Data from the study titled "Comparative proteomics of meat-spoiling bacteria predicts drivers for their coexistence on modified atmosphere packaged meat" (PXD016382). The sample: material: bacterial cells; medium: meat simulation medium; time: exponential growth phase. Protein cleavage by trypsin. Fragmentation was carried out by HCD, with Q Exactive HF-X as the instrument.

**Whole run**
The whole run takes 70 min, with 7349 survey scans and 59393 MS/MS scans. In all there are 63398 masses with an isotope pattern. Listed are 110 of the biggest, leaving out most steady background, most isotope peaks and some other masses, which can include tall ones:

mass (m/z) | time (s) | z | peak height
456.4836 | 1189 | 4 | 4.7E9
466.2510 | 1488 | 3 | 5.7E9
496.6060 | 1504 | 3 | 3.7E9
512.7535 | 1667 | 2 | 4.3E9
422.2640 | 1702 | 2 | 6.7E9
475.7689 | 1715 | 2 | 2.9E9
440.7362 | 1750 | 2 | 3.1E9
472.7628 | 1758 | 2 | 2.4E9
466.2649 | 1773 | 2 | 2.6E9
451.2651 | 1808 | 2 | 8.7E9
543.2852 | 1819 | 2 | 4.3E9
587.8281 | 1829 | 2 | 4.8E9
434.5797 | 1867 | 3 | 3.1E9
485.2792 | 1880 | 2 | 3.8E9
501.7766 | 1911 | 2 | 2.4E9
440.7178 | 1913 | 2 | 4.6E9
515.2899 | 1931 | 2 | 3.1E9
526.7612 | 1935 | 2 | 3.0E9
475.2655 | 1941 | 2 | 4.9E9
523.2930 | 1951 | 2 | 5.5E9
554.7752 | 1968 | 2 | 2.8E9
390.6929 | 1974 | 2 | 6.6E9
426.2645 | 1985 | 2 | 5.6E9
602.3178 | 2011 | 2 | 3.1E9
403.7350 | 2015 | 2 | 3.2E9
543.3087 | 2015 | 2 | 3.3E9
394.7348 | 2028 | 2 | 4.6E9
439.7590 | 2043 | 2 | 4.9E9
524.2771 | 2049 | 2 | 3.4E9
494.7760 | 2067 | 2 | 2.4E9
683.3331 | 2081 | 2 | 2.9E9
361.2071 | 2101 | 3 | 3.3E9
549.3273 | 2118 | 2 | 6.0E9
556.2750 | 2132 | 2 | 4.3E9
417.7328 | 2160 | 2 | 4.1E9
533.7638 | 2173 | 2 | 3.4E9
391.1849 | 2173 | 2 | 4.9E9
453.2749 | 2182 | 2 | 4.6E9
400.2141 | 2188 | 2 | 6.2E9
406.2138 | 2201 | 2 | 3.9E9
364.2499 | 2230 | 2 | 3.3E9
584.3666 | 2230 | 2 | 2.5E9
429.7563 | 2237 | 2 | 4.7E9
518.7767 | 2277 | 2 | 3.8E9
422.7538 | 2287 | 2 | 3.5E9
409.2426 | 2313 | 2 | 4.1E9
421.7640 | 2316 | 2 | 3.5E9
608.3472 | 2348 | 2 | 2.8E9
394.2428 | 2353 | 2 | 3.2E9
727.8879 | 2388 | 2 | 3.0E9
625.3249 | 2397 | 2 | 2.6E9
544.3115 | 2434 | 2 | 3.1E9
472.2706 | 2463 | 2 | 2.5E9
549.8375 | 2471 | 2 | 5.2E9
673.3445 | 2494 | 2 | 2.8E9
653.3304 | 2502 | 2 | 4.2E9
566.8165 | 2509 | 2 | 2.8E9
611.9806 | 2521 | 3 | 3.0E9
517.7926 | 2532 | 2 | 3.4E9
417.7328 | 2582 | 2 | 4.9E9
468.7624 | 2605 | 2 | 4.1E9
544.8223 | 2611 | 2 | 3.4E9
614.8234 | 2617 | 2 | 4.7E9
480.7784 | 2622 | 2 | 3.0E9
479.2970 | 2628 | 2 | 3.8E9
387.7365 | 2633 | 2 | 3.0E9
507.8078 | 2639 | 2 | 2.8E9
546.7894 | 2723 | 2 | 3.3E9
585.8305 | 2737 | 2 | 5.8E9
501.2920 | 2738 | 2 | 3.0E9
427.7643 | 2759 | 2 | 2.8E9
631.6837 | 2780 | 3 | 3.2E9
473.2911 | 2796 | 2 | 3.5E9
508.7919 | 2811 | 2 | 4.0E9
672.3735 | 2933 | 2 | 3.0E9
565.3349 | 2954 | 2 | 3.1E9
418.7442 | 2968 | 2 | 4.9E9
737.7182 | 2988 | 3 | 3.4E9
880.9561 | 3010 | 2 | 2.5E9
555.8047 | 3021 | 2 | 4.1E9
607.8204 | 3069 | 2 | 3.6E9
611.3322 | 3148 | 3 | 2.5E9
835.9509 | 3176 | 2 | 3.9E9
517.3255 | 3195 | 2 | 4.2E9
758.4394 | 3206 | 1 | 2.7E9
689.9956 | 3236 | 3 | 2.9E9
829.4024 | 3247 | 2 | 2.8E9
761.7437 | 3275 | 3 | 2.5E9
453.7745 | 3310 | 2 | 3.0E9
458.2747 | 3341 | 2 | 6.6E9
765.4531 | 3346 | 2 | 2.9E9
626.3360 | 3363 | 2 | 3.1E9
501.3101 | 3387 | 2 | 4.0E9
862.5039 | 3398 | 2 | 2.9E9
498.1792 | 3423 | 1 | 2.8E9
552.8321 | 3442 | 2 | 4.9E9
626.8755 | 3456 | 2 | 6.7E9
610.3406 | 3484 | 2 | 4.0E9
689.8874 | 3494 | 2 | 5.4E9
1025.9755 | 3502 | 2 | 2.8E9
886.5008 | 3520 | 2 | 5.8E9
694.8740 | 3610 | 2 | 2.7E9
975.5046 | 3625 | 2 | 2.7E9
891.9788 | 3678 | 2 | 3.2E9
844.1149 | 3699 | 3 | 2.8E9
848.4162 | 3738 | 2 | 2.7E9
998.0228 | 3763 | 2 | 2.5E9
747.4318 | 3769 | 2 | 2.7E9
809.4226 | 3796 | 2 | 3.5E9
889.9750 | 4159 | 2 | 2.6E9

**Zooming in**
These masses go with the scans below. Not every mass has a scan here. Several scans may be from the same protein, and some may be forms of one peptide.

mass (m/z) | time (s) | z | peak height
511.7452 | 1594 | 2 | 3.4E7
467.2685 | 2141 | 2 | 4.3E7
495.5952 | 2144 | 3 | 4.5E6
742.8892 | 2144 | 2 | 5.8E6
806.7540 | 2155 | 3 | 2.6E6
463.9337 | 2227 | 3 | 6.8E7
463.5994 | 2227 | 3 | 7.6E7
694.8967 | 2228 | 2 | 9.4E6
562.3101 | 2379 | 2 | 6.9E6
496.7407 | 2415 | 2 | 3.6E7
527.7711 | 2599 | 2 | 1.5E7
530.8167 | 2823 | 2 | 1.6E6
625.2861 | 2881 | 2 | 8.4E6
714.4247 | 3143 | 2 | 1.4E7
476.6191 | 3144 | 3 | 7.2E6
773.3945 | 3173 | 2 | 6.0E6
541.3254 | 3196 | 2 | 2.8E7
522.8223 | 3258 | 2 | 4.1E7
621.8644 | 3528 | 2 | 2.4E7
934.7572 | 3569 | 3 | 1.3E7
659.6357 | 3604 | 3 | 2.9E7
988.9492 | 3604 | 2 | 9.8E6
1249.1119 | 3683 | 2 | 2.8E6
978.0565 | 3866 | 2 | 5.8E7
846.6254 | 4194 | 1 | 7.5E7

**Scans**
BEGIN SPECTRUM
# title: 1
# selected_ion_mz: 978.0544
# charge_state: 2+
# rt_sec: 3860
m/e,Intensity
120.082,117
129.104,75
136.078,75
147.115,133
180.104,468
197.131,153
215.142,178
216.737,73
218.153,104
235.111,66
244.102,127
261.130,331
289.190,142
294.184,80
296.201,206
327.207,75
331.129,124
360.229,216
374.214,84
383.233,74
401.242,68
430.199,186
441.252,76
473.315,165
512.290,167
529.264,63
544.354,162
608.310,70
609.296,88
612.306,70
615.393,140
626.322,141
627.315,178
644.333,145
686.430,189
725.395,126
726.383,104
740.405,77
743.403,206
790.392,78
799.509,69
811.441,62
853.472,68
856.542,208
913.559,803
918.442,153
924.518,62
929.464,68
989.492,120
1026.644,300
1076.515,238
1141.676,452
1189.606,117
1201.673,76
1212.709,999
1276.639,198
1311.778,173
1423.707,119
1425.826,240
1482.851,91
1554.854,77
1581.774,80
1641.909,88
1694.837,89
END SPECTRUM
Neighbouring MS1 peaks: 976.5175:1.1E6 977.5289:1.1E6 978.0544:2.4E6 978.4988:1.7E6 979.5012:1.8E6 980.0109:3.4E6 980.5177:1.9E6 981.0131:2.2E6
Peaks accounted for:
147.115  y1 +K
218.153  y2 +A
289.190  y3 +A
360.229  y4 +A
473.315  y5 +L
544.354  y6 +A
615.393  y7 +A
686.430  y8 +A
799.509  y9 +L
856.542  y10 +G
913.559  y11 +G
1026.644  y12 +L
1141.676  y13 +D
1212.709  y14 +A
1311.778  y15 +V
1425.826  y16 +N
1554.854  y17 +E
1641.909  y18 +S
215.142  b2 +LT
401.242  b4 +VS
644.333  b6 +EN
743.403  b7 +V
929.464  b9 +AD
129.104  y1-H2O
197.131  b2-H2O
296.201  b3-H2O
383.233  b4-H2O
626.322  b6-H2O
627.315  b6-NH3
725.395  b7-H2O
726.383  b7-NH3
327.207  internal LAAA
331.129  internal SEN
430.199  internal VSEN
What it could be:
  LTVSENVADLGGLAAALAAAK - very high, 99%
From: Endopeptidase (C122C_1633, A0A9Q3SXC2)
Probable second peptide in the scan: IM(ox)LGTFSLSAGAYDAFFK (2+), giving b2 261.130, y2 294.184, b3 374.214, y3 441.252, y4 512.290, y6 790.392, y8 918.442, y9 989.492, y10 1076.515, y11 1189.606, y12 1276.639, y13 1423.707, y15 1581.774

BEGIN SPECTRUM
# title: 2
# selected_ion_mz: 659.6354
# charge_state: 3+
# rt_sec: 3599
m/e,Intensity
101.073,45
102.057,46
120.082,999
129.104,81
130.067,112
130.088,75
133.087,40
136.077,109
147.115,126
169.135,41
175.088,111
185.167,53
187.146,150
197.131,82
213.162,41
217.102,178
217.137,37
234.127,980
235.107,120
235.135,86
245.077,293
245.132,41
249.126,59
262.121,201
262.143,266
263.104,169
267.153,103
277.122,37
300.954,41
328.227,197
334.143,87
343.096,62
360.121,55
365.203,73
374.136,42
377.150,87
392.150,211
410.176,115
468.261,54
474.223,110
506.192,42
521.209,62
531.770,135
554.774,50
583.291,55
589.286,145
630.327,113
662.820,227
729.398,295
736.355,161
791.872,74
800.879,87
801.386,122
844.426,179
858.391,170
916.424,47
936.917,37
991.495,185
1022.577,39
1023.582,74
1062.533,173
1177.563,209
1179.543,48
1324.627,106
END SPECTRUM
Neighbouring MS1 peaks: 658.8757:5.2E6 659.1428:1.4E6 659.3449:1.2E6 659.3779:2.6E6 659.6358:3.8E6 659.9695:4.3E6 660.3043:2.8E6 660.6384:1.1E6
Peaks accounted for:
147.115  y1 +K
262.143  y2 +D
474.223  y4 +PD
630.327  y5 +R
729.398  y6 +V
365.203  y6 2+
844.426  y7 +D
991.495  y8 +F
1062.533  y9 +A
531.770  y9 2+
1177.563  y10 +D
589.286  y10 2+
1324.627  y11 +F
662.820  y11 2+
736.355  y12 2+ +F
800.879  y13 2+ +E
858.391  y14 2+ +D
262.121  b2 +NF
377.150  b3 +D
506.192  b4 +E
129.104  y1-H2O
130.088  y1-NH3
791.872  y13-H2O 2+
360.121  b3-NH3
234.127  a2
249.126  internal EF-CO
263.104  internal FD
277.122  internal EF
334.143  internal FDA
374.136  internal FDE-H2O
392.150  internal FDE
410.176  internal FFD
468.261  internal DVRP
102.057  immonium E
120.082  immonium F
801.386  y13 2+ isotope
What it could be:
  NFDEFFDAFDVRPDDK - very high, 99%
From: Endopeptidase (C122C_1633, A0A9Q3SXC2)

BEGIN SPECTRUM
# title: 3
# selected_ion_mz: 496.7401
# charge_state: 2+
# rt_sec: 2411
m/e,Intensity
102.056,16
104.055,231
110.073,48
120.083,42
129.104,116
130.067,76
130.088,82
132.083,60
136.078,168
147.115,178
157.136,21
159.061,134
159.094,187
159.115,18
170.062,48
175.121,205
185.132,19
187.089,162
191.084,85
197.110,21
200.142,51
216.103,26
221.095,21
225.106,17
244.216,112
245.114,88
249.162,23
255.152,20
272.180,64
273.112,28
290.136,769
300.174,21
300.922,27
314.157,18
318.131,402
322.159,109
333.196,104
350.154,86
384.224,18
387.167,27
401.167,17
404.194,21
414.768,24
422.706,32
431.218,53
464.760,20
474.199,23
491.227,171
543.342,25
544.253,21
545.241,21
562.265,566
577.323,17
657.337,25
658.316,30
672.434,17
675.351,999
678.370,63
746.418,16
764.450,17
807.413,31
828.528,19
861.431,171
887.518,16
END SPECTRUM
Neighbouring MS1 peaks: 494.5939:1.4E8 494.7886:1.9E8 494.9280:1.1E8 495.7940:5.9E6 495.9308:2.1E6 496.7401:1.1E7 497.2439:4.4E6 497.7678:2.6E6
Peaks accounted for:
175.121  y1 +R
404.194  y3 +ND
491.227  y4 +S
562.265  y5 +A
675.351  y6 +L
861.431  y7 +W
318.131  b2 +MW
431.218  b3 +L
387.167  y3-NH3
474.199  y4-NH3
544.253  y5-H2O
545.241  y5-NH3
657.337  y6-H2O
422.706  y7-NH3 2+
290.136  a2
157.136  internal LA-CO
185.132  internal LA
272.180  internal WL-CO
300.174  internal WL
104.055  immonium M
159.094  immonium W
What it could be:
  MWLASNDR - very high, 99%
From: Endopeptidase (C122C_1633, A0A9Q3SXC2)

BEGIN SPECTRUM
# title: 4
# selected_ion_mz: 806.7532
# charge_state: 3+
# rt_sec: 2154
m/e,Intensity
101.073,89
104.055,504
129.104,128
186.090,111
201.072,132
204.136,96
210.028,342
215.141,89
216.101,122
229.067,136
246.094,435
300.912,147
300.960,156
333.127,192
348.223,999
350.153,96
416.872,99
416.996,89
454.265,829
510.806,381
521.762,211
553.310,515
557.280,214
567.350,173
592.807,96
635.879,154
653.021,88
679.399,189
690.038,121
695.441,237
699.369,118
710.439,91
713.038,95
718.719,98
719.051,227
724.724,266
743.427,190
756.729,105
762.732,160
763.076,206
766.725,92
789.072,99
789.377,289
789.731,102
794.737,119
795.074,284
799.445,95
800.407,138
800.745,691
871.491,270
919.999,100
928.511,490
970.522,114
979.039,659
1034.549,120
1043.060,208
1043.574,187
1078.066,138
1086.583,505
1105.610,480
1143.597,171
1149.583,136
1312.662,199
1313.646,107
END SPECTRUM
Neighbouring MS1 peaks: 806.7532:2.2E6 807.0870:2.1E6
Peaks accounted for: nothing assigned
What it could be: no reliable match

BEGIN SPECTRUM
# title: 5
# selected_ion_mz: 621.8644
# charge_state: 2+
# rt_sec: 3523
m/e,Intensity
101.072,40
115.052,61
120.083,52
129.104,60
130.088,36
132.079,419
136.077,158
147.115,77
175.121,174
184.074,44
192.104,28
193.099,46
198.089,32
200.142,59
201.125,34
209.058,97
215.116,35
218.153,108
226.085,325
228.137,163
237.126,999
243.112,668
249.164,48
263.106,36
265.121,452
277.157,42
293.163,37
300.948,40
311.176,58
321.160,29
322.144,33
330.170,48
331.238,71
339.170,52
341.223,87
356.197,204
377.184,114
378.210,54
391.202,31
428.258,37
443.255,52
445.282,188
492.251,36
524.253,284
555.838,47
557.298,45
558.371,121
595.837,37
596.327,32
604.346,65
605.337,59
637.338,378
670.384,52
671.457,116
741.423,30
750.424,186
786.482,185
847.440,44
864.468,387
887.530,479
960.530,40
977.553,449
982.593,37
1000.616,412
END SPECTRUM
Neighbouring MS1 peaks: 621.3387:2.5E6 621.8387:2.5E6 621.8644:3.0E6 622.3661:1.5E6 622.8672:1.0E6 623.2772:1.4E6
Peaks accounted for:
147.115  y1 +K
218.153  y2 +A
331.238  y3 +L
445.282  y4 +N
558.371  y5 +I
671.457  y6 +L
786.482  y7 +D
887.530  y8 +T
1000.616  y9 +L
243.112  b2 +NQ
356.197  b3 +L
129.104  y1-H2O
130.088  y1-NH3
200.142  y2-H2O
201.125  y2-NH3
428.258  y4-NH3
555.838  y10-H2O 2+
226.085  b2-NH3
339.170  b3-NH3
215.116  a2
330.170  internal LTD
341.223  internal LIN
443.255  internal LTDL
101.072  immonium Q
What it could be:
  NQLTDLINLAK - very high, 99%
From: DUF2075 domain-containing protein (KIJ12_09105, A0A9Q3SZP0)
Probable second peptide in the scan: TYLNLLFSDR (2+), giving y1 175.121, b2 265.121, y3 377.184, b3 378.210, b4 492.251, y4 524.253, b5 605.337, y5 637.338, y6 750.424, y7 864.468, y8 977.553

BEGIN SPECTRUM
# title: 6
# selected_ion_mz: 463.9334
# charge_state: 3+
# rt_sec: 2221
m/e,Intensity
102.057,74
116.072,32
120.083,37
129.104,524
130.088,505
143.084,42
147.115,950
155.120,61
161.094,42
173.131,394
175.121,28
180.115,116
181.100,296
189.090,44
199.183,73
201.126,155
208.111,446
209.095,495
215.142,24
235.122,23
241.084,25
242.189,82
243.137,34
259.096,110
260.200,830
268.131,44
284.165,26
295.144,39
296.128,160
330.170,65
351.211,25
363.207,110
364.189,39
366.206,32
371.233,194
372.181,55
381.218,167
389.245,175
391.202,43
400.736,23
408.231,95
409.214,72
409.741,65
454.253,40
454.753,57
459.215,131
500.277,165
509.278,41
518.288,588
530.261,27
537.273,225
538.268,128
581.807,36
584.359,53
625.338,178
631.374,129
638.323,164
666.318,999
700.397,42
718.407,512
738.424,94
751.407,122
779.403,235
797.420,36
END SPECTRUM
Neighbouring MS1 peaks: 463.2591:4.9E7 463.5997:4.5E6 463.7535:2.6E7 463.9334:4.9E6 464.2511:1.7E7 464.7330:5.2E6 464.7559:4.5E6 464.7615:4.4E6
Peaks accounted for: nothing assigned
What it could be: no confident match

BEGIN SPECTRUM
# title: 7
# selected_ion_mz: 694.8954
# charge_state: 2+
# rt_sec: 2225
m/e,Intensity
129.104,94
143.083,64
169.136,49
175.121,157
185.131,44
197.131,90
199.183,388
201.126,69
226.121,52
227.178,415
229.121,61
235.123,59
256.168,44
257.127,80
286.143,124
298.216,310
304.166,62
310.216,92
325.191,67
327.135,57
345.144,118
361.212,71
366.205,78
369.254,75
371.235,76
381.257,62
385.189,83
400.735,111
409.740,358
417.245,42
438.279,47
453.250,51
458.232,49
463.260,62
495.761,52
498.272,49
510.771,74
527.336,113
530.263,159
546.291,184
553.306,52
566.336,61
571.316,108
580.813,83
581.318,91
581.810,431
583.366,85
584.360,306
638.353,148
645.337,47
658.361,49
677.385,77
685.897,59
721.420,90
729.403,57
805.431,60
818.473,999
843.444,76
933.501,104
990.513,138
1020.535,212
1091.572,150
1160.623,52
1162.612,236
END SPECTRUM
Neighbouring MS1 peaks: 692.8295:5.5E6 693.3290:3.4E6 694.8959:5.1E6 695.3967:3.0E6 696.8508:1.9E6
Peaks accounted for:
175.121  y1 +R
527.336  y5
584.360  y6 +G
721.420  y7 +H
361.212  y7 2+
818.473  y8 +P
409.740  y8 2+
933.501  y9 +D
1020.535  y10 +S
510.771  y10 2+
1091.572  y11 +A
546.291  y11 2+
1162.612  y12 +A
581.810  y12 2+
638.353  y13 2+ +L
227.178  b2 +LL
298.216  b3 +A
369.254  b4 +A
571.316  b6 +SD
805.431  b8 +PH
438.279  b5-H2O
553.306  b6-H2O
199.183  a2
143.083  internal AA
185.131  internal LA
226.121  internal GPA
235.123  internal PH
256.168  internal LAA
345.144  internal AASD
What it could be:
  LLAASDPHGPAALR - very high, 99%
From: Endopeptidase (C122C_1633, A0A9Q3SXC2)

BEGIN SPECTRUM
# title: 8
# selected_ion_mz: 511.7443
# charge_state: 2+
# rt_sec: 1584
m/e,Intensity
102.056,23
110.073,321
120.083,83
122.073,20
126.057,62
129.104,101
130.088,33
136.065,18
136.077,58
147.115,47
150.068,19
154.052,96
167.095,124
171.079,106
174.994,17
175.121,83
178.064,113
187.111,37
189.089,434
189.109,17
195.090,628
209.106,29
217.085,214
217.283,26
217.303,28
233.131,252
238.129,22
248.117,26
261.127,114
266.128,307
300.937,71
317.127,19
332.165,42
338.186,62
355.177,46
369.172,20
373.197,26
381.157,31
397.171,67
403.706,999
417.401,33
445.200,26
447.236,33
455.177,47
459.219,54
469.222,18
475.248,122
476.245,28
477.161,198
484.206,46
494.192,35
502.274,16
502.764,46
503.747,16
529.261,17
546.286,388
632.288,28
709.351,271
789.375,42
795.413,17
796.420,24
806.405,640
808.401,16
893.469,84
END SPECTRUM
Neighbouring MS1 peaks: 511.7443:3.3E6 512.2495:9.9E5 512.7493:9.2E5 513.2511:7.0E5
Peaks accounted for:
175.121  y1 +R
338.186  y2 +Y
475.248  y3 +H
546.286  y4 +A
709.351  y5 +Y
355.177  y5 2+
806.405  y6 +P
403.706  y6 2+
217.085  b2 +SE
529.261  y4-NH3
789.375  y6-NH3
459.219  y7-H2O 2+
189.089  a2
209.106  internal AH
233.131  internal PY-CO
261.127  internal PY
332.165  internal PYA
469.222  internal PYAH
632.288  internal PYAHY
102.056  immonium E
110.073  immonium H
136.077  immonium Y
What it could be:
  SEPYAHYR - very high, 99%
From: DUF2075 domain-containing protein (KIJ12_09105, A0A9Q3SZP0)

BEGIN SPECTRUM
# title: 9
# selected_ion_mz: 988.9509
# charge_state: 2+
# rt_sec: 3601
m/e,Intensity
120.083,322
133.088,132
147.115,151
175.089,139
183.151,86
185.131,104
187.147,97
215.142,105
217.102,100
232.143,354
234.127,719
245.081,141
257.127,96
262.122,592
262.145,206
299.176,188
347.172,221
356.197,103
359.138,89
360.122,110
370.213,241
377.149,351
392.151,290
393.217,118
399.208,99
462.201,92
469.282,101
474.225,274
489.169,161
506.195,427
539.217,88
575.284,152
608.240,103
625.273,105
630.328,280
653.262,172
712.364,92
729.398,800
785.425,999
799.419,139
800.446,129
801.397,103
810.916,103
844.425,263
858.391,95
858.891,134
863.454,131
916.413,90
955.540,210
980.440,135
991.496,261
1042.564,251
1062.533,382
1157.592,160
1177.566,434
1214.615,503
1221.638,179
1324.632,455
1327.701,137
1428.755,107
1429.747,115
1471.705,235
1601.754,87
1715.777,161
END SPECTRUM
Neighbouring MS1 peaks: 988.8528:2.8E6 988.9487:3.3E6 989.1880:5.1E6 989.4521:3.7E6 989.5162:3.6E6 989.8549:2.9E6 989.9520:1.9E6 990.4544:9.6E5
Same neutral mass as scan 2, at another charge and at about the same time. The peaks in common include scan 2's y5, y6, y7, y8, y9, y10, y11 and y14 2+.
Peaks accounted for:
147.115  y1 +K
262.145  y2 +D
474.225  y4 +PD
630.328  y5 +R
729.398  y6 +V
844.425  y7 +D
991.496  y8 +F
1062.533  y9 +A
1177.566  y10 +D
1324.632  y11 +F
1471.705  y12 +F
1715.777  y14 +DE
858.391  y14 2+
262.122  b2 +NF
377.149  b3 +D
506.195  b4 +E
653.262  b5 +F
359.138  b3-H2O
360.122  b3-NH3
489.169  b4-NH3
234.127  a2
625.273  a5
980.440  p-NH3 2+
245.081  internal DE
392.151  internal FDE
539.217  internal FDEF
120.083  immonium F
858.891  y14 2+ isotope
What it could be:
  NFDEFFDAFDVRPDDK - very high, 99%
From: Endopeptidase (C122C_1633, A0A9Q3SXC2)

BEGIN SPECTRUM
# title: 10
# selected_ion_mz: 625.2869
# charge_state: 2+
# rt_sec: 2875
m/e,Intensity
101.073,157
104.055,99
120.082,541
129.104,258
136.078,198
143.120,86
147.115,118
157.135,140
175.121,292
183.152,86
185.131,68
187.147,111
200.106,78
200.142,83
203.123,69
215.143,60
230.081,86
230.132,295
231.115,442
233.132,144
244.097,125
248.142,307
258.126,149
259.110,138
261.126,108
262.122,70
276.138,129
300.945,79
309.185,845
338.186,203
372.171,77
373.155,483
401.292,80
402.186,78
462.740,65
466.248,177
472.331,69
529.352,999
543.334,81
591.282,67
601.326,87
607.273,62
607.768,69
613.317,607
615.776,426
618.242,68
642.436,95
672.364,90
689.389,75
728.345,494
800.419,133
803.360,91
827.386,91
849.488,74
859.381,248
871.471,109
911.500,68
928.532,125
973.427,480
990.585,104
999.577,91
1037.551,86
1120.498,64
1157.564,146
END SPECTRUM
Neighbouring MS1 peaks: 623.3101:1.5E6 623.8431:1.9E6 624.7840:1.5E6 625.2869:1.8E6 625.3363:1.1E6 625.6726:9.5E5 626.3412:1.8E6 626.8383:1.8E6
Peaks accounted for:
175.121  y1 +R
338.186  y2 +Y
466.248  y3 +Q
613.317  y4 +F
728.345  y5 +D
859.381  y6 +M
973.427  y7 +N
1120.498  y8 +F
276.138  b2 +QF
258.126  b2-H2O
259.110  b2-NH3
372.171  b3-H2O
373.155  b3-NH3
618.242  b5-H2O
101.073  a1
248.142  a2
615.776  p-H2O 2+
262.122  internal FN
104.055  immonium M
120.082  immonium F
136.078  immonium Y
What it could be:
  QFNMDFQYR isolated at M+1 - very high, 99%
From: DUF2075 domain-containing protein (KIJ12_09105, A0A9Q3SZP0)

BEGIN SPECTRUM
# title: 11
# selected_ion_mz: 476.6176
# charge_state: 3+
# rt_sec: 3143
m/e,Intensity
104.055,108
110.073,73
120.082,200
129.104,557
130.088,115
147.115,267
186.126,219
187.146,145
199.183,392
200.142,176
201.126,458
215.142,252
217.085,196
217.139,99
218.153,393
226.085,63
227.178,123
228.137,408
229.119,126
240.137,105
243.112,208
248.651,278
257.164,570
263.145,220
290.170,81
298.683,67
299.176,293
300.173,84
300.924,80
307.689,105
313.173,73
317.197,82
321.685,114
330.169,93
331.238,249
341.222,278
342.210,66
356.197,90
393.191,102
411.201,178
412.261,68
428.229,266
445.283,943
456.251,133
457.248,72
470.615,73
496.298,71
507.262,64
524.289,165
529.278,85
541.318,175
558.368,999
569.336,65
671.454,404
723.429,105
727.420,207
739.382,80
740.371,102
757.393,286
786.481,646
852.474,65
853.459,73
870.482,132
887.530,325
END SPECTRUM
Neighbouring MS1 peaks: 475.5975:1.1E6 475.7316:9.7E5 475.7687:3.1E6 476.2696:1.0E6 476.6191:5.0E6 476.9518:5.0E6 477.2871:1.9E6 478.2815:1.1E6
Compared with scan 5, this peptide measures about 185.12 Da heavier. Recurring here: scan 5's y1, y2, y3, y4, y5, y6, y7 and y8. Shifted by that mass: scan 5's b2 to 428.229 (b4 here), b3 to 541.318 (b5 here).
Peaks accounted for:
147.115  y1 +K
218.153  y2 +A
331.238  y3 +L
445.283  y4 +N
558.368  y5 +I
671.454  y6 +L
786.481  y7 +D
887.530  y8 +T
186.126  b2 +GK
300.173  b3 +N
428.229  b4 +Q
541.318  b5 +L
321.685  b6 2+ +T
757.393  b7 +D
870.482  b8 +L
129.104  y1-H2O
130.088  y1-NH3
200.142  y2-H2O
201.126  y2-NH3
411.201  b4-NH3
524.289  b5-NH3
313.173  b6-NH3 2+
739.382  b7-H2O
740.371  b7-NH3
852.474  b8-H2O
853.459  b8-NH3
470.615  p-H2O 3+
187.146  internal LT-CO
199.183  internal LI-CO
215.142  internal LT
217.085  internal TD
227.178  internal LI
228.137  internal IN
229.119  internal DL
243.112  internal NQ
299.176  internal NLA
330.169  internal LTD
341.222  internal LIN
356.197  internal NQL
412.261  internal INLA
456.251  internal DLIN
457.248  internal NQLT
What it could be:
  GKNQLTDLINLAK - very high, 99%
From: DUF2075 domain-containing protein (KIJ12_09105, A0A9Q3SZP0)

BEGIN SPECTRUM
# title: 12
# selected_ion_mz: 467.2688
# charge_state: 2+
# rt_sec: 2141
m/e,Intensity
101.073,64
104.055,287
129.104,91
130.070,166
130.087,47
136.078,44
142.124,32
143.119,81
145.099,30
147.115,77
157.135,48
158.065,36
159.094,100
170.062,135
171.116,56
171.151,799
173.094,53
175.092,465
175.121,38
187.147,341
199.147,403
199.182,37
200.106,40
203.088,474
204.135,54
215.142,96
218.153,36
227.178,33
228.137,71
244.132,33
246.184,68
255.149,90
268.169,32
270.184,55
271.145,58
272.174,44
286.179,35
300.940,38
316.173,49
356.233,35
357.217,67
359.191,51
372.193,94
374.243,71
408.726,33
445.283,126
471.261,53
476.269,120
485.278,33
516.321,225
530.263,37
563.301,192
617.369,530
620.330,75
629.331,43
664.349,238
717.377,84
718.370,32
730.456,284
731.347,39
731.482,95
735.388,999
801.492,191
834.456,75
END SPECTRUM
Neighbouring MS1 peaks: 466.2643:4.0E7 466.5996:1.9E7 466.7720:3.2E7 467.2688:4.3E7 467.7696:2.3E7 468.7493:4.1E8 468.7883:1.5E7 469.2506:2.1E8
Peaks accounted for:
175.121  y1 +R
272.174  y2 +P
476.269  y4 +GF
563.301  y5 +S
664.349  y6 +T
735.388  y7 +A
834.456  y8 +V
199.147  b2 +VV
270.184  b3 +A
255.149  y2-NH3
717.377  y7-H2O
359.191  y7-H2O 2+
408.726  y8-H2O 2+
171.151  a2
What it could be:
  VVATSGFPR - very high, 99%
From: DUF2075 domain-containing protein (KIJ12_09105, A0A9Q3SZP0)
Probable second peptide in the scan: MAITAAQVK (2+), giving y1 147.115, b2 203.088, y2 246.184, b3 316.173, y3 374.243, y4 445.283, y5 516.321, y6 617.369, y7 730.456, y8 801.492

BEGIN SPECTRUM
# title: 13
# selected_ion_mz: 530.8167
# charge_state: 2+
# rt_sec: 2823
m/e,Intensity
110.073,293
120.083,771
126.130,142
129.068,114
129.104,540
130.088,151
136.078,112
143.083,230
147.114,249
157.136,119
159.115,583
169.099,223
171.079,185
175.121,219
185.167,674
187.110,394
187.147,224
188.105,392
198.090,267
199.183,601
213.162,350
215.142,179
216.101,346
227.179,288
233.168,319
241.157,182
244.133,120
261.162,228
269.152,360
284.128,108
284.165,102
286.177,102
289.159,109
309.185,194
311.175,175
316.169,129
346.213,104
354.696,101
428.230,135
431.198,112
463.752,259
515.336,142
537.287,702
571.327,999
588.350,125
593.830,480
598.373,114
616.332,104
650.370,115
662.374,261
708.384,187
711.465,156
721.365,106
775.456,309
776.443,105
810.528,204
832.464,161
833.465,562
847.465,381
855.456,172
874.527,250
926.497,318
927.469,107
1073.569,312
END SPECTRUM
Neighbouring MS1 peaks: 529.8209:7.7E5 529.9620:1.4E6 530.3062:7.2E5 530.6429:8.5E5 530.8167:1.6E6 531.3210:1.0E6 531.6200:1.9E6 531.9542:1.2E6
Peaks accounted for:
175.121  y1 +R
515.336  y4 +QLV
662.374  y5 +M(ox)
775.456  y6 +L
874.527  y7 +V
187.110  b2 +SV
286.177  b3 +V
598.373  y5-CH4SO
810.528  y7-CH4SO
169.099  b2-H2O
159.115  a2
What it could be:
  SVVLM(ox)QLVR - high, 90%
From: DUF2075 domain-containing protein (KIJ12_09105, A0A9Q3SZP0)

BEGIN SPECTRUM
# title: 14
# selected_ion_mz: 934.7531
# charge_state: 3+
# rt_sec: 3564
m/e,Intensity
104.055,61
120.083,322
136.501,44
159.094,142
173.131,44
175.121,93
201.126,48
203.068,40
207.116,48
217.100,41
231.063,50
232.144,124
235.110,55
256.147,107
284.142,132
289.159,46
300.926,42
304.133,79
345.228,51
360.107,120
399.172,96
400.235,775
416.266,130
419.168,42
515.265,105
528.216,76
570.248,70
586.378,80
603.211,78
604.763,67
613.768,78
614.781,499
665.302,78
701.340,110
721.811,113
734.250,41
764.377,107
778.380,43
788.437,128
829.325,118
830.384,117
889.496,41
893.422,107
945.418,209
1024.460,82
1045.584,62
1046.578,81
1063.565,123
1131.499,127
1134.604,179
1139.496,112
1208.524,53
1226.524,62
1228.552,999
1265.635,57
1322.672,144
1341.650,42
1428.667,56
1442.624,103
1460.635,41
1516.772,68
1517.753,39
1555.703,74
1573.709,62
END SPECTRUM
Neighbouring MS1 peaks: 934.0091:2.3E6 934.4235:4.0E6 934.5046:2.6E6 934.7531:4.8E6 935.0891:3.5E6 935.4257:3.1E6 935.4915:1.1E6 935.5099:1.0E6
Peaks accounted for:
175.121  y1 +R
400.235  y3 +PQ
515.265  y4 +D
701.340  y5 +W
830.384  y6 +E
945.418  y7 +D
1131.499  y8 +W
1228.552  y9 +P
614.781  y9 2+
1341.650  y10 +L
1428.667  y11 +S
665.302  b6
764.377  b7 +V
893.422  b8 +E
1024.460  b9 +M
1139.496  b10 +D
570.248  b10 2+
1226.524  b11 +S
613.768  b11 2+
1460.635  b13 +FS
1573.709  b14 +L
1208.524  b11-H2O
604.763  b11-H2O 2+
1442.624  b13-H2O
721.811  b13-H2O 2+
1555.703  b14-H2O
201.126  a2
203.068  internal DS
207.116  internal SF-CO
217.100  internal SF-H2O
235.110  internal SF
256.147  internal PW-CO
284.142  internal PW
399.172  internal PWD
528.216  internal PWDE
829.325  internal PWDEWD
104.055  immonium M
120.083  immonium F
159.094  immonium W
What it could be:
  IDGQHNVEMDSFSLPWDEWDPQR isolated at M+1 - high, 90%
From: DUF2075 domain-containing protein (KIJ12_09105, A0A9Q3SZP0)

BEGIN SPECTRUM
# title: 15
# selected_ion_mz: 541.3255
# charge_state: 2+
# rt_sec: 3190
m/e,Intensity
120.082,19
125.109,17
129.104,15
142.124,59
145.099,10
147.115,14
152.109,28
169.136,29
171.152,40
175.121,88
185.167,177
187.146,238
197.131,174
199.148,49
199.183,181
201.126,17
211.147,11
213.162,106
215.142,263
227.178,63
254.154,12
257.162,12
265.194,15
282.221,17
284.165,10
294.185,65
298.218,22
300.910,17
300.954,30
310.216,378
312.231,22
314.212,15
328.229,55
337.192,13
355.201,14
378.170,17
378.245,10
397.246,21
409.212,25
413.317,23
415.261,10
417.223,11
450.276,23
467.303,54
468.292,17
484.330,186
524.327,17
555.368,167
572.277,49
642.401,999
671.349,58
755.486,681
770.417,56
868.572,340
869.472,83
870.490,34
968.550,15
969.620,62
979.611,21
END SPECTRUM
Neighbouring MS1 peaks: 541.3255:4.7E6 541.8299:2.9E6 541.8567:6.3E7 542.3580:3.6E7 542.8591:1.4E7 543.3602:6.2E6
Peaks accounted for:
147.115  y1 +K
294.185  y2 +F
409.212  y3 +D
572.277  y4 +Y
671.349  y5 +V
770.417  y6 +V
968.550  y8 +VV
213.162  b2 +IV
312.231  b3 +V
129.104  y1-H2O
185.167  a2
120.082  immonium F
What it could be:
  IVVVVYDFK - high, 90%
From: DUF2075 domain-containing protein (KIJ12_09105, A0A9Q3SZP0)

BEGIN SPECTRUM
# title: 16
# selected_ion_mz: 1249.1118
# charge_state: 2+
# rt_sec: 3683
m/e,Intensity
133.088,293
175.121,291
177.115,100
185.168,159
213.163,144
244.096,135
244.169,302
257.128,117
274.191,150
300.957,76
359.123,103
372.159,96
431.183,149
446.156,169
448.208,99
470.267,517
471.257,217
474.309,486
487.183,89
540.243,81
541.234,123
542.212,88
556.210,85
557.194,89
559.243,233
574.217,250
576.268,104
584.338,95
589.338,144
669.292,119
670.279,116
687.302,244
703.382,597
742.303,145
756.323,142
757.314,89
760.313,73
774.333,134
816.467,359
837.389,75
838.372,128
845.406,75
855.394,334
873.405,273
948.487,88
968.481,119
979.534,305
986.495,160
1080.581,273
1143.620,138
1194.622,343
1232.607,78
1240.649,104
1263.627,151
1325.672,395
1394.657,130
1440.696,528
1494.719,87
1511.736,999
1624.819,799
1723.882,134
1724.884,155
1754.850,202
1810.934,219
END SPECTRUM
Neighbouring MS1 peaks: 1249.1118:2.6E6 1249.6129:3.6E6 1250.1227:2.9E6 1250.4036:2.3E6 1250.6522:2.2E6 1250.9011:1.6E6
Peaks accounted for:
175.121  y1 +R
274.191  y2 +V
474.309  y4 +SI
589.338  y5 +D
703.382  y6 +N
816.467  y7 +I
979.534  y8 +Y
1080.581  y9 +T
1194.622  y10 +N
1325.672  y11 +M
1440.696  y12 +D
1511.736  y13 +A
1624.819  y14 +I
1723.882  y15 +V
1810.934  y16 +S
431.183  b4
559.243  b5 +Q
687.302  b6 +Q
774.333  b7 +S
873.405  b8 +V
986.495  b9 +I
1494.719  y13-NH3
541.234  b5-H2O
542.212  b5-NH3
669.292  b6-H2O
670.279  b6-NH3
756.323  b7-H2O
757.314  b7-NH3
855.394  b8-H2O
968.481  b9-H2O
845.406  a8
185.168  internal VI-CO
213.163  internal VI
244.096  internal DQ
257.128  internal QQ
359.123  internal DDQ
446.156  internal SDDQ
487.183  internal DDQQ
1724.884  y15 isotope
What it could be:
  LSDDQQSVIADMNTYINDSIVR - very high, 99%
From: DUF2075 domain-containing protein (KIJ12_09105, A0A9Q3SZP0)

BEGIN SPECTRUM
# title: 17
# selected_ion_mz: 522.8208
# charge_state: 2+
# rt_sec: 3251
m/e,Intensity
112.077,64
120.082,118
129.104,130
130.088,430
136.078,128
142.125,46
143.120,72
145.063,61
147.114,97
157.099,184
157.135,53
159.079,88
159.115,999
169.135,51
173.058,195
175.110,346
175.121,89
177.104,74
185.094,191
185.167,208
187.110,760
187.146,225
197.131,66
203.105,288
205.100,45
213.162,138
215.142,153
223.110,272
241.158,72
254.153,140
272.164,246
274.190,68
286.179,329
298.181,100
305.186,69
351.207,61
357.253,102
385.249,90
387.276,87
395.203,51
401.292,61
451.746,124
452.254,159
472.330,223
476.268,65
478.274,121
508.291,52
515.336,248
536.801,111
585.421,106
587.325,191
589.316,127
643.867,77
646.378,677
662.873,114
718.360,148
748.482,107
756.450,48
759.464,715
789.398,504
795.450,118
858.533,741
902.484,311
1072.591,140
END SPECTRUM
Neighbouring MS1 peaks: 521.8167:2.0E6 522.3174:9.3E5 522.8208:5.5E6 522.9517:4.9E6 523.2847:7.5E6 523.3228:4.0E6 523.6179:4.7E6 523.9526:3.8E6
Relative to scan 13, the neutral mass is about 15.99 Da lighter. Shared peaks include scan 13's b2, b3, y1 and y4. Shifted by that mass: scan 13's y5 to 646.378, y6 to 759.464, y7 to 858.533.
Peaks accounted for:
175.121  y1 +R
274.190  y2 +V
387.276  y3 +L
515.336  y4 +Q
646.378  y5 +M
759.464  y6 +L
858.533  y7 +V
187.110  b2 +SV
286.179  b3 +V
159.115  a2
What it could be:
  SVVLMQLVR - very high, 99%
From: DUF2075 domain-containing protein (KIJ12_09105, A0A9Q3SZP0)

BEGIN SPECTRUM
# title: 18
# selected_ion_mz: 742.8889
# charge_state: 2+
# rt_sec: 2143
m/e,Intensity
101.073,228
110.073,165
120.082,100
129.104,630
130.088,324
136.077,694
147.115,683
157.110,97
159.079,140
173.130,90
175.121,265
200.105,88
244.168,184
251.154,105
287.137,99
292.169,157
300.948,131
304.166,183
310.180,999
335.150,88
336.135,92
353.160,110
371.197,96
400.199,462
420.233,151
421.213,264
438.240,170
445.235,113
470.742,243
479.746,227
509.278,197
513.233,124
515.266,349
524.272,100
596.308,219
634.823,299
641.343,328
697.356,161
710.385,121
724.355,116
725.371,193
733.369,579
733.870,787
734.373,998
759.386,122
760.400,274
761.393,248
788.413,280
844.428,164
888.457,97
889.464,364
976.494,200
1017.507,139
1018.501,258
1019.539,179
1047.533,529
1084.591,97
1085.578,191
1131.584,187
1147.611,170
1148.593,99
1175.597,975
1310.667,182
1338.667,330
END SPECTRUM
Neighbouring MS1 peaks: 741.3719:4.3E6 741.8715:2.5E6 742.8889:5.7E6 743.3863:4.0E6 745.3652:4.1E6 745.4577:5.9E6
Peaks accounted for:
147.115  y1 +K
310.180  y2 +Y
438.240  y3 +Q
509.278  y4 +A
596.308  y5 +S
697.356  y6 +T
844.428  y7 +F
1085.578  y9 +LQ
400.199  b3 +RQD
641.343  b5 +LQ
788.413  b6 +F
889.464  b7 +T
445.235  b7 2+
976.494  b8 +S
1047.533  b9 +A
524.272  b9 2+
1175.597  b10 +Q
1338.667  b11 +Y
129.104  y1-H2O
130.088  y1-NH3
292.169  y2-H2O
421.213  y3-NH3
479.746  b8-H2O 2+
515.266  b9-H2O 2+
1019.539  a9
1310.667  a11
734.373  p-NH3 2+
159.079  internal SA
200.105  internal AQ
287.137  internal SAQ
101.073  immonium Q
120.082  immonium F
136.077  immonium Y
What it could be:
  RQDLQFTSAQYK - very high, 99%
From: DUF2075 domain-containing protein (KIJ12_09105, A0A9Q3SZP0)

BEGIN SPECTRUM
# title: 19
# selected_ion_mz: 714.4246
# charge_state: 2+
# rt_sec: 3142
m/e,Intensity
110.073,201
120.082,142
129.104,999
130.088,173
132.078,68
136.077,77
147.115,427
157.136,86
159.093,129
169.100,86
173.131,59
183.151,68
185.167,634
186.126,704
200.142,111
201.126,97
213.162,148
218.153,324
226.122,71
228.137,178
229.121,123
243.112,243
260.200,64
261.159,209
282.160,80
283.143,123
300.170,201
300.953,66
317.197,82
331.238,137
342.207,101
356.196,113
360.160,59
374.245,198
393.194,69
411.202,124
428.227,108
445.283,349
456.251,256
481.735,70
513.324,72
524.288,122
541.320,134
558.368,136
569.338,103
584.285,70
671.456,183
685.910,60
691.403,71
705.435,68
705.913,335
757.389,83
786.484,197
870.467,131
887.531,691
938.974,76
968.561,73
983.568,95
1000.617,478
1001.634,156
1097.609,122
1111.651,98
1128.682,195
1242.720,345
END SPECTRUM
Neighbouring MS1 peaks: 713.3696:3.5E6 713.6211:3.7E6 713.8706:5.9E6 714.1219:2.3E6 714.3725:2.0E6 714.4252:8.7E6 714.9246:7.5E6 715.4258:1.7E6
The same neutral mass as scan 11, at another charge and at about the same time. The peaks in common include that scan's y1, y2, y3, y4, y5, y6, y7 and y8.
Peaks accounted for:
147.115  y1 +K
218.153  y2 +A
331.238  y3 +L
445.283  y4 +N
558.368  y5 +I
671.456  y6 +L
786.484  y7 +D
887.531  y8 +T
1000.617  y9 +L
1128.682  y10 +Q
1242.720  y11 +N
685.910  y12 2+ +K
186.126  b2 +GK
300.170  b3 +N
428.227  b4 +Q
541.320  b5 +L
757.389  b7 +TD
983.568  b9 +LI
1097.609  b10 +N
129.104  y1-H2O
130.088  y1-NH3
200.142  y2-H2O
201.126  y2-NH3
1111.651  y10-NH3
169.100  b2-NH3
282.160  b3-H2O
283.143  b3-NH3
411.202  b4-NH3
524.288  b5-NH3
513.324  a5
705.913  p-NH3 2+
228.137  internal IN
229.121  internal DL
243.112  internal NQ
342.207  internal DLI
356.196  internal NQL
456.251  internal DLIN
What it could be:
  GKNQLTDLINLAK - very high, 99%
From: DUF2075 domain-containing protein (KIJ12_09105, A0A9Q3SZP0)

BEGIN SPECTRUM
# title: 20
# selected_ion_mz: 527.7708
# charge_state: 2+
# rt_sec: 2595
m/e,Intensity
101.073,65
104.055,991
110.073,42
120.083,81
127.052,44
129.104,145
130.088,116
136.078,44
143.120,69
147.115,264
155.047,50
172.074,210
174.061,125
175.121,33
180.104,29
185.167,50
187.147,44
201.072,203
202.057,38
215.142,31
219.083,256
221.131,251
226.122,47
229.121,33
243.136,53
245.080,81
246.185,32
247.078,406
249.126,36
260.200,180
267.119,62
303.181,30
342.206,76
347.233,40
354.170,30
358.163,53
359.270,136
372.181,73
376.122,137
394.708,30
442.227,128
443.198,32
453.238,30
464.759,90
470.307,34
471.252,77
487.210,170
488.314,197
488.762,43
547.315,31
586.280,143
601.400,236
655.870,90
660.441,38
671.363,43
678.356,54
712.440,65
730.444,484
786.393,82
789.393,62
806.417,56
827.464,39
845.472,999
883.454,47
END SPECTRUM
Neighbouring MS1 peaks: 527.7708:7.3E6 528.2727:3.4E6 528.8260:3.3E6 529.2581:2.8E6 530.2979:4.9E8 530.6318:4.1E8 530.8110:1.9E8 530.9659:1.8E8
Peaks accounted for:
147.115  y1 +K
260.200  y2 +L
547.315  y5 +ADT
678.356  y6 +M
806.417  y7 +Q
249.126  b2 +TF
129.104  y1-H2O
130.088  y1-NH3
789.393  y7-NH3
394.708  y7-H2O 2+
221.131  a2
101.073  immonium Q
104.055  immonium M
120.083  immonium F
What it could be:
  TFQMADTLK - very high, 99%
From: ABC transporter permease (KIJ12_07250, A0A9Q3SYH3)

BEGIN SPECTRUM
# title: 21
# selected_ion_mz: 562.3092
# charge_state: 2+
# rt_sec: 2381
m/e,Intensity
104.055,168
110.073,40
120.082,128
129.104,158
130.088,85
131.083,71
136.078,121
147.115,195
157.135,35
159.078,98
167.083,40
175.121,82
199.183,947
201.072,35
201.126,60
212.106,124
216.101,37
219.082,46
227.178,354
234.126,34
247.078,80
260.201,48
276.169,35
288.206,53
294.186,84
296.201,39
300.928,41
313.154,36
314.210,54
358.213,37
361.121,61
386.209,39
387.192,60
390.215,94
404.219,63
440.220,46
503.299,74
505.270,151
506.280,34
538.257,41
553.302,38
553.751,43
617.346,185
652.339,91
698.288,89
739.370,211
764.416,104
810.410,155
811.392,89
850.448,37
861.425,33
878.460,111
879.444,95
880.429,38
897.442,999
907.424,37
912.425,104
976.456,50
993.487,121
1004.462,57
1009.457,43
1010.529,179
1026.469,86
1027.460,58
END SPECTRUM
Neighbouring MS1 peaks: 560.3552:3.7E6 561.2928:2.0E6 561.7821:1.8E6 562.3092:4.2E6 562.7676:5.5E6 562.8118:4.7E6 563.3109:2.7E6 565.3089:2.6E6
Peaks accounted for:
147.115  y1 +K
404.219  y3 +QE
505.270  y4 +T
652.339  y5 +F
739.370  y6 +S
810.410  y7 +A
897.442  y8 +S
1010.529  y9 +L
227.178  b2 +IL
314.210  b3 +S
129.104  y1-H2O
130.088  y1-NH3
386.209  y3-H2O
387.192  y3-NH3
440.220  y8-H2O 2+
296.201  b3-H2O
199.183  a2
553.302  p-H2O 2+
131.083  internal SA-CO
159.078  internal SA
201.126  internal LS
120.082  immonium F
What it could be:
  ILSASFTQEK - very high, 99%
From: ABC transporter permease (KIJ12_07250, A0A9Q3SYH3)
Probable second peptide in the scan: MDNFNINTR (2+), giving y1 175.121, b2 247.078, y2 276.169, b3 361.121, y3 390.215, y4 503.299, y5 617.346, y6 764.416, y7 878.460, y8 993.487

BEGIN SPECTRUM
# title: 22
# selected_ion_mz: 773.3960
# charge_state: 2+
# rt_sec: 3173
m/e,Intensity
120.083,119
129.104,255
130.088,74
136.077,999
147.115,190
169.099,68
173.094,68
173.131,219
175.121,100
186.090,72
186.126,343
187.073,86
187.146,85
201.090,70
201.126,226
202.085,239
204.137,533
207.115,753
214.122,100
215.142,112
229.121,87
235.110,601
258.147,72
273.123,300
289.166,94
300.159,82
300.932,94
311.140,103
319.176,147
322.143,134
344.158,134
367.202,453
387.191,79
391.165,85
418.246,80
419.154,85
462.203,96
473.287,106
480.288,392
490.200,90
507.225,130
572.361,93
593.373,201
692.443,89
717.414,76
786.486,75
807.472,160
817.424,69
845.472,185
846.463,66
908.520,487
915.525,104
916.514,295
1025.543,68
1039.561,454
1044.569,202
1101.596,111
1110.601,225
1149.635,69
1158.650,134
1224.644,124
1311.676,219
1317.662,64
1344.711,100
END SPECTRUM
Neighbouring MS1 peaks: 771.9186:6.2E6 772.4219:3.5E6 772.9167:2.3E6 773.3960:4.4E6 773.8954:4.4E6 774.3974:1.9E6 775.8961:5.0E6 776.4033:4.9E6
Peaks accounted for:
147.115  y1 +K
204.137  y2 +G
367.202  y3 +Y
480.288  y4 +L
593.373  y5 +I
692.443  y6 +V
807.472  y7 +D
908.520  y8 +T
1039.561  y9 +M
1110.601  y10 +A
1224.644  y11 +N
1311.676  y12 +S
235.110  b2 +YA
322.143  b3 +S
507.225  b5 +NA
129.104  y1-H2O
130.088  y1-NH3
186.126  y2-H2O
490.200  b5-NH3
207.115  a2
186.090  internal NA
202.085  internal SN
273.123  internal ASN
344.158  internal ASNA
136.077  immonium Y
What it could be:
  YASNAMTDVILYGK - very high, 99%
From: ABC transporter permease (KIJ12_07250, A0A9Q3SYH3)
Probable second peptide in the scan: SLGELEENVVAINR (2+), giving y1 175.121, b2 201.126, b3 258.147, y2 289.166, b4 387.191, y4 473.287, y5 572.361

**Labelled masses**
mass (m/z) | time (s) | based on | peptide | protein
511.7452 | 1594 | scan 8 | SEPYAHYR | DUF2075 domain-containing protein (A0A9Q3SZP0)
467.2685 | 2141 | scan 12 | VVATSGFPR | DUF2075 domain-containing protein (A0A9Q3SZP0)
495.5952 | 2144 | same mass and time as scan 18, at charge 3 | RQDLQFTSAQYK | DUF2075 domain-containing protein (A0A9Q3SZP0)
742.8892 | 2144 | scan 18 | RQDLQFTSAQYK | DUF2075 domain-containing protein (A0A9Q3SZP0)
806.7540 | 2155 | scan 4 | not assigned | -
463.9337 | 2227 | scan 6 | not assigned | -
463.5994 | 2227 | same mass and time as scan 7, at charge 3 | LLAASDPHGPAALR | Endopeptidase (A0A9Q3SXC2)
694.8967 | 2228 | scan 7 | LLAASDPHGPAALR | Endopeptidase (A0A9Q3SXC2)
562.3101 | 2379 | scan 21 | ILSASFTQEK | ABC transporter permease (A0A9Q3SYH3)
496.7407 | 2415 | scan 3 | MWLASNDR | Endopeptidase (A0A9Q3SXC2)
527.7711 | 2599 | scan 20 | TFQMADTLK | ABC transporter permease (A0A9Q3SYH3)
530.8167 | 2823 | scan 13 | SVVLM(ox)QLVR | DUF2075 domain-containing protein (A0A9Q3SZP0)
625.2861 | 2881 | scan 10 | QFNMDFQYR isolated at M+1 | DUF2075 domain-containing protein (A0A9Q3SZP0)
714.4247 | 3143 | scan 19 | GKNQLTDLINLAK | DUF2075 domain-containing protein (A0A9Q3SZP0)
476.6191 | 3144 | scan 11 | GKNQLTDLINLAK | DUF2075 domain-containing protein (A0A9Q3SZP0)
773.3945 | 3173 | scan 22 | YASNAMTDVILYGK | ABC transporter permease (A0A9Q3SYH3)
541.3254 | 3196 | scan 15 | IVVVVYDFK | DUF2075 domain-containing protein (A0A9Q3SZP0)
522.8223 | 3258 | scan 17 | SVVLMQLVR | DUF2075 domain-containing protein (A0A9Q3SZP0)
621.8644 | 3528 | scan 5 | NQLTDLINLAK | DUF2075 domain-containing protein (A0A9Q3SZP0)
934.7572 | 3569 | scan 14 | IDGQHNVEMDSFSLPWDEWDPQR isolated at M+1 | DUF2075 domain-containing protein (A0A9Q3SZP0)
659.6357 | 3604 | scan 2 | NFDEFFDAFDVRPDDK | Endopeptidase (A0A9Q3SXC2)
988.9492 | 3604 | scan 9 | NFDEFFDAFDVRPDDK | Endopeptidase (A0A9Q3SXC2)
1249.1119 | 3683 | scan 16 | LSDDQQSVIADMNTYINDSIVR | DUF2075 domain-containing protein (A0A9Q3SZP0)
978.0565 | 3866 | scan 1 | LTVSENVADLGGLAAALAAAK | Endopeptidase (A0A9Q3SXC2)
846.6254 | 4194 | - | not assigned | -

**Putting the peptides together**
- Scans 1, 2, 3, 7 and 9: 4 peptides of Endopeptidase (C122C_1633, A0A9Q3SXC2). These scans cover residues 534-554, 583-596 and 603-626 of its 630 residues.
- Scans 5, 8, 10, 11, 12, 13, 14, 15, 16, 17, 18 and 19: 10 peptides of DUF2075 domain-containing protein (KIJ12_09105, A0A9Q3SZP0). These scans cover residues 14-35, 52-60, 130-159, 184-192, 248-279 and 339-350 of its 388 residues.
- Scans 20, 21 and 22: 3 peptides of ABC transporter permease (KIJ12_07250, A0A9Q3SYH3). These scans cover residues 119-137 and 322-335 of its 368 residues.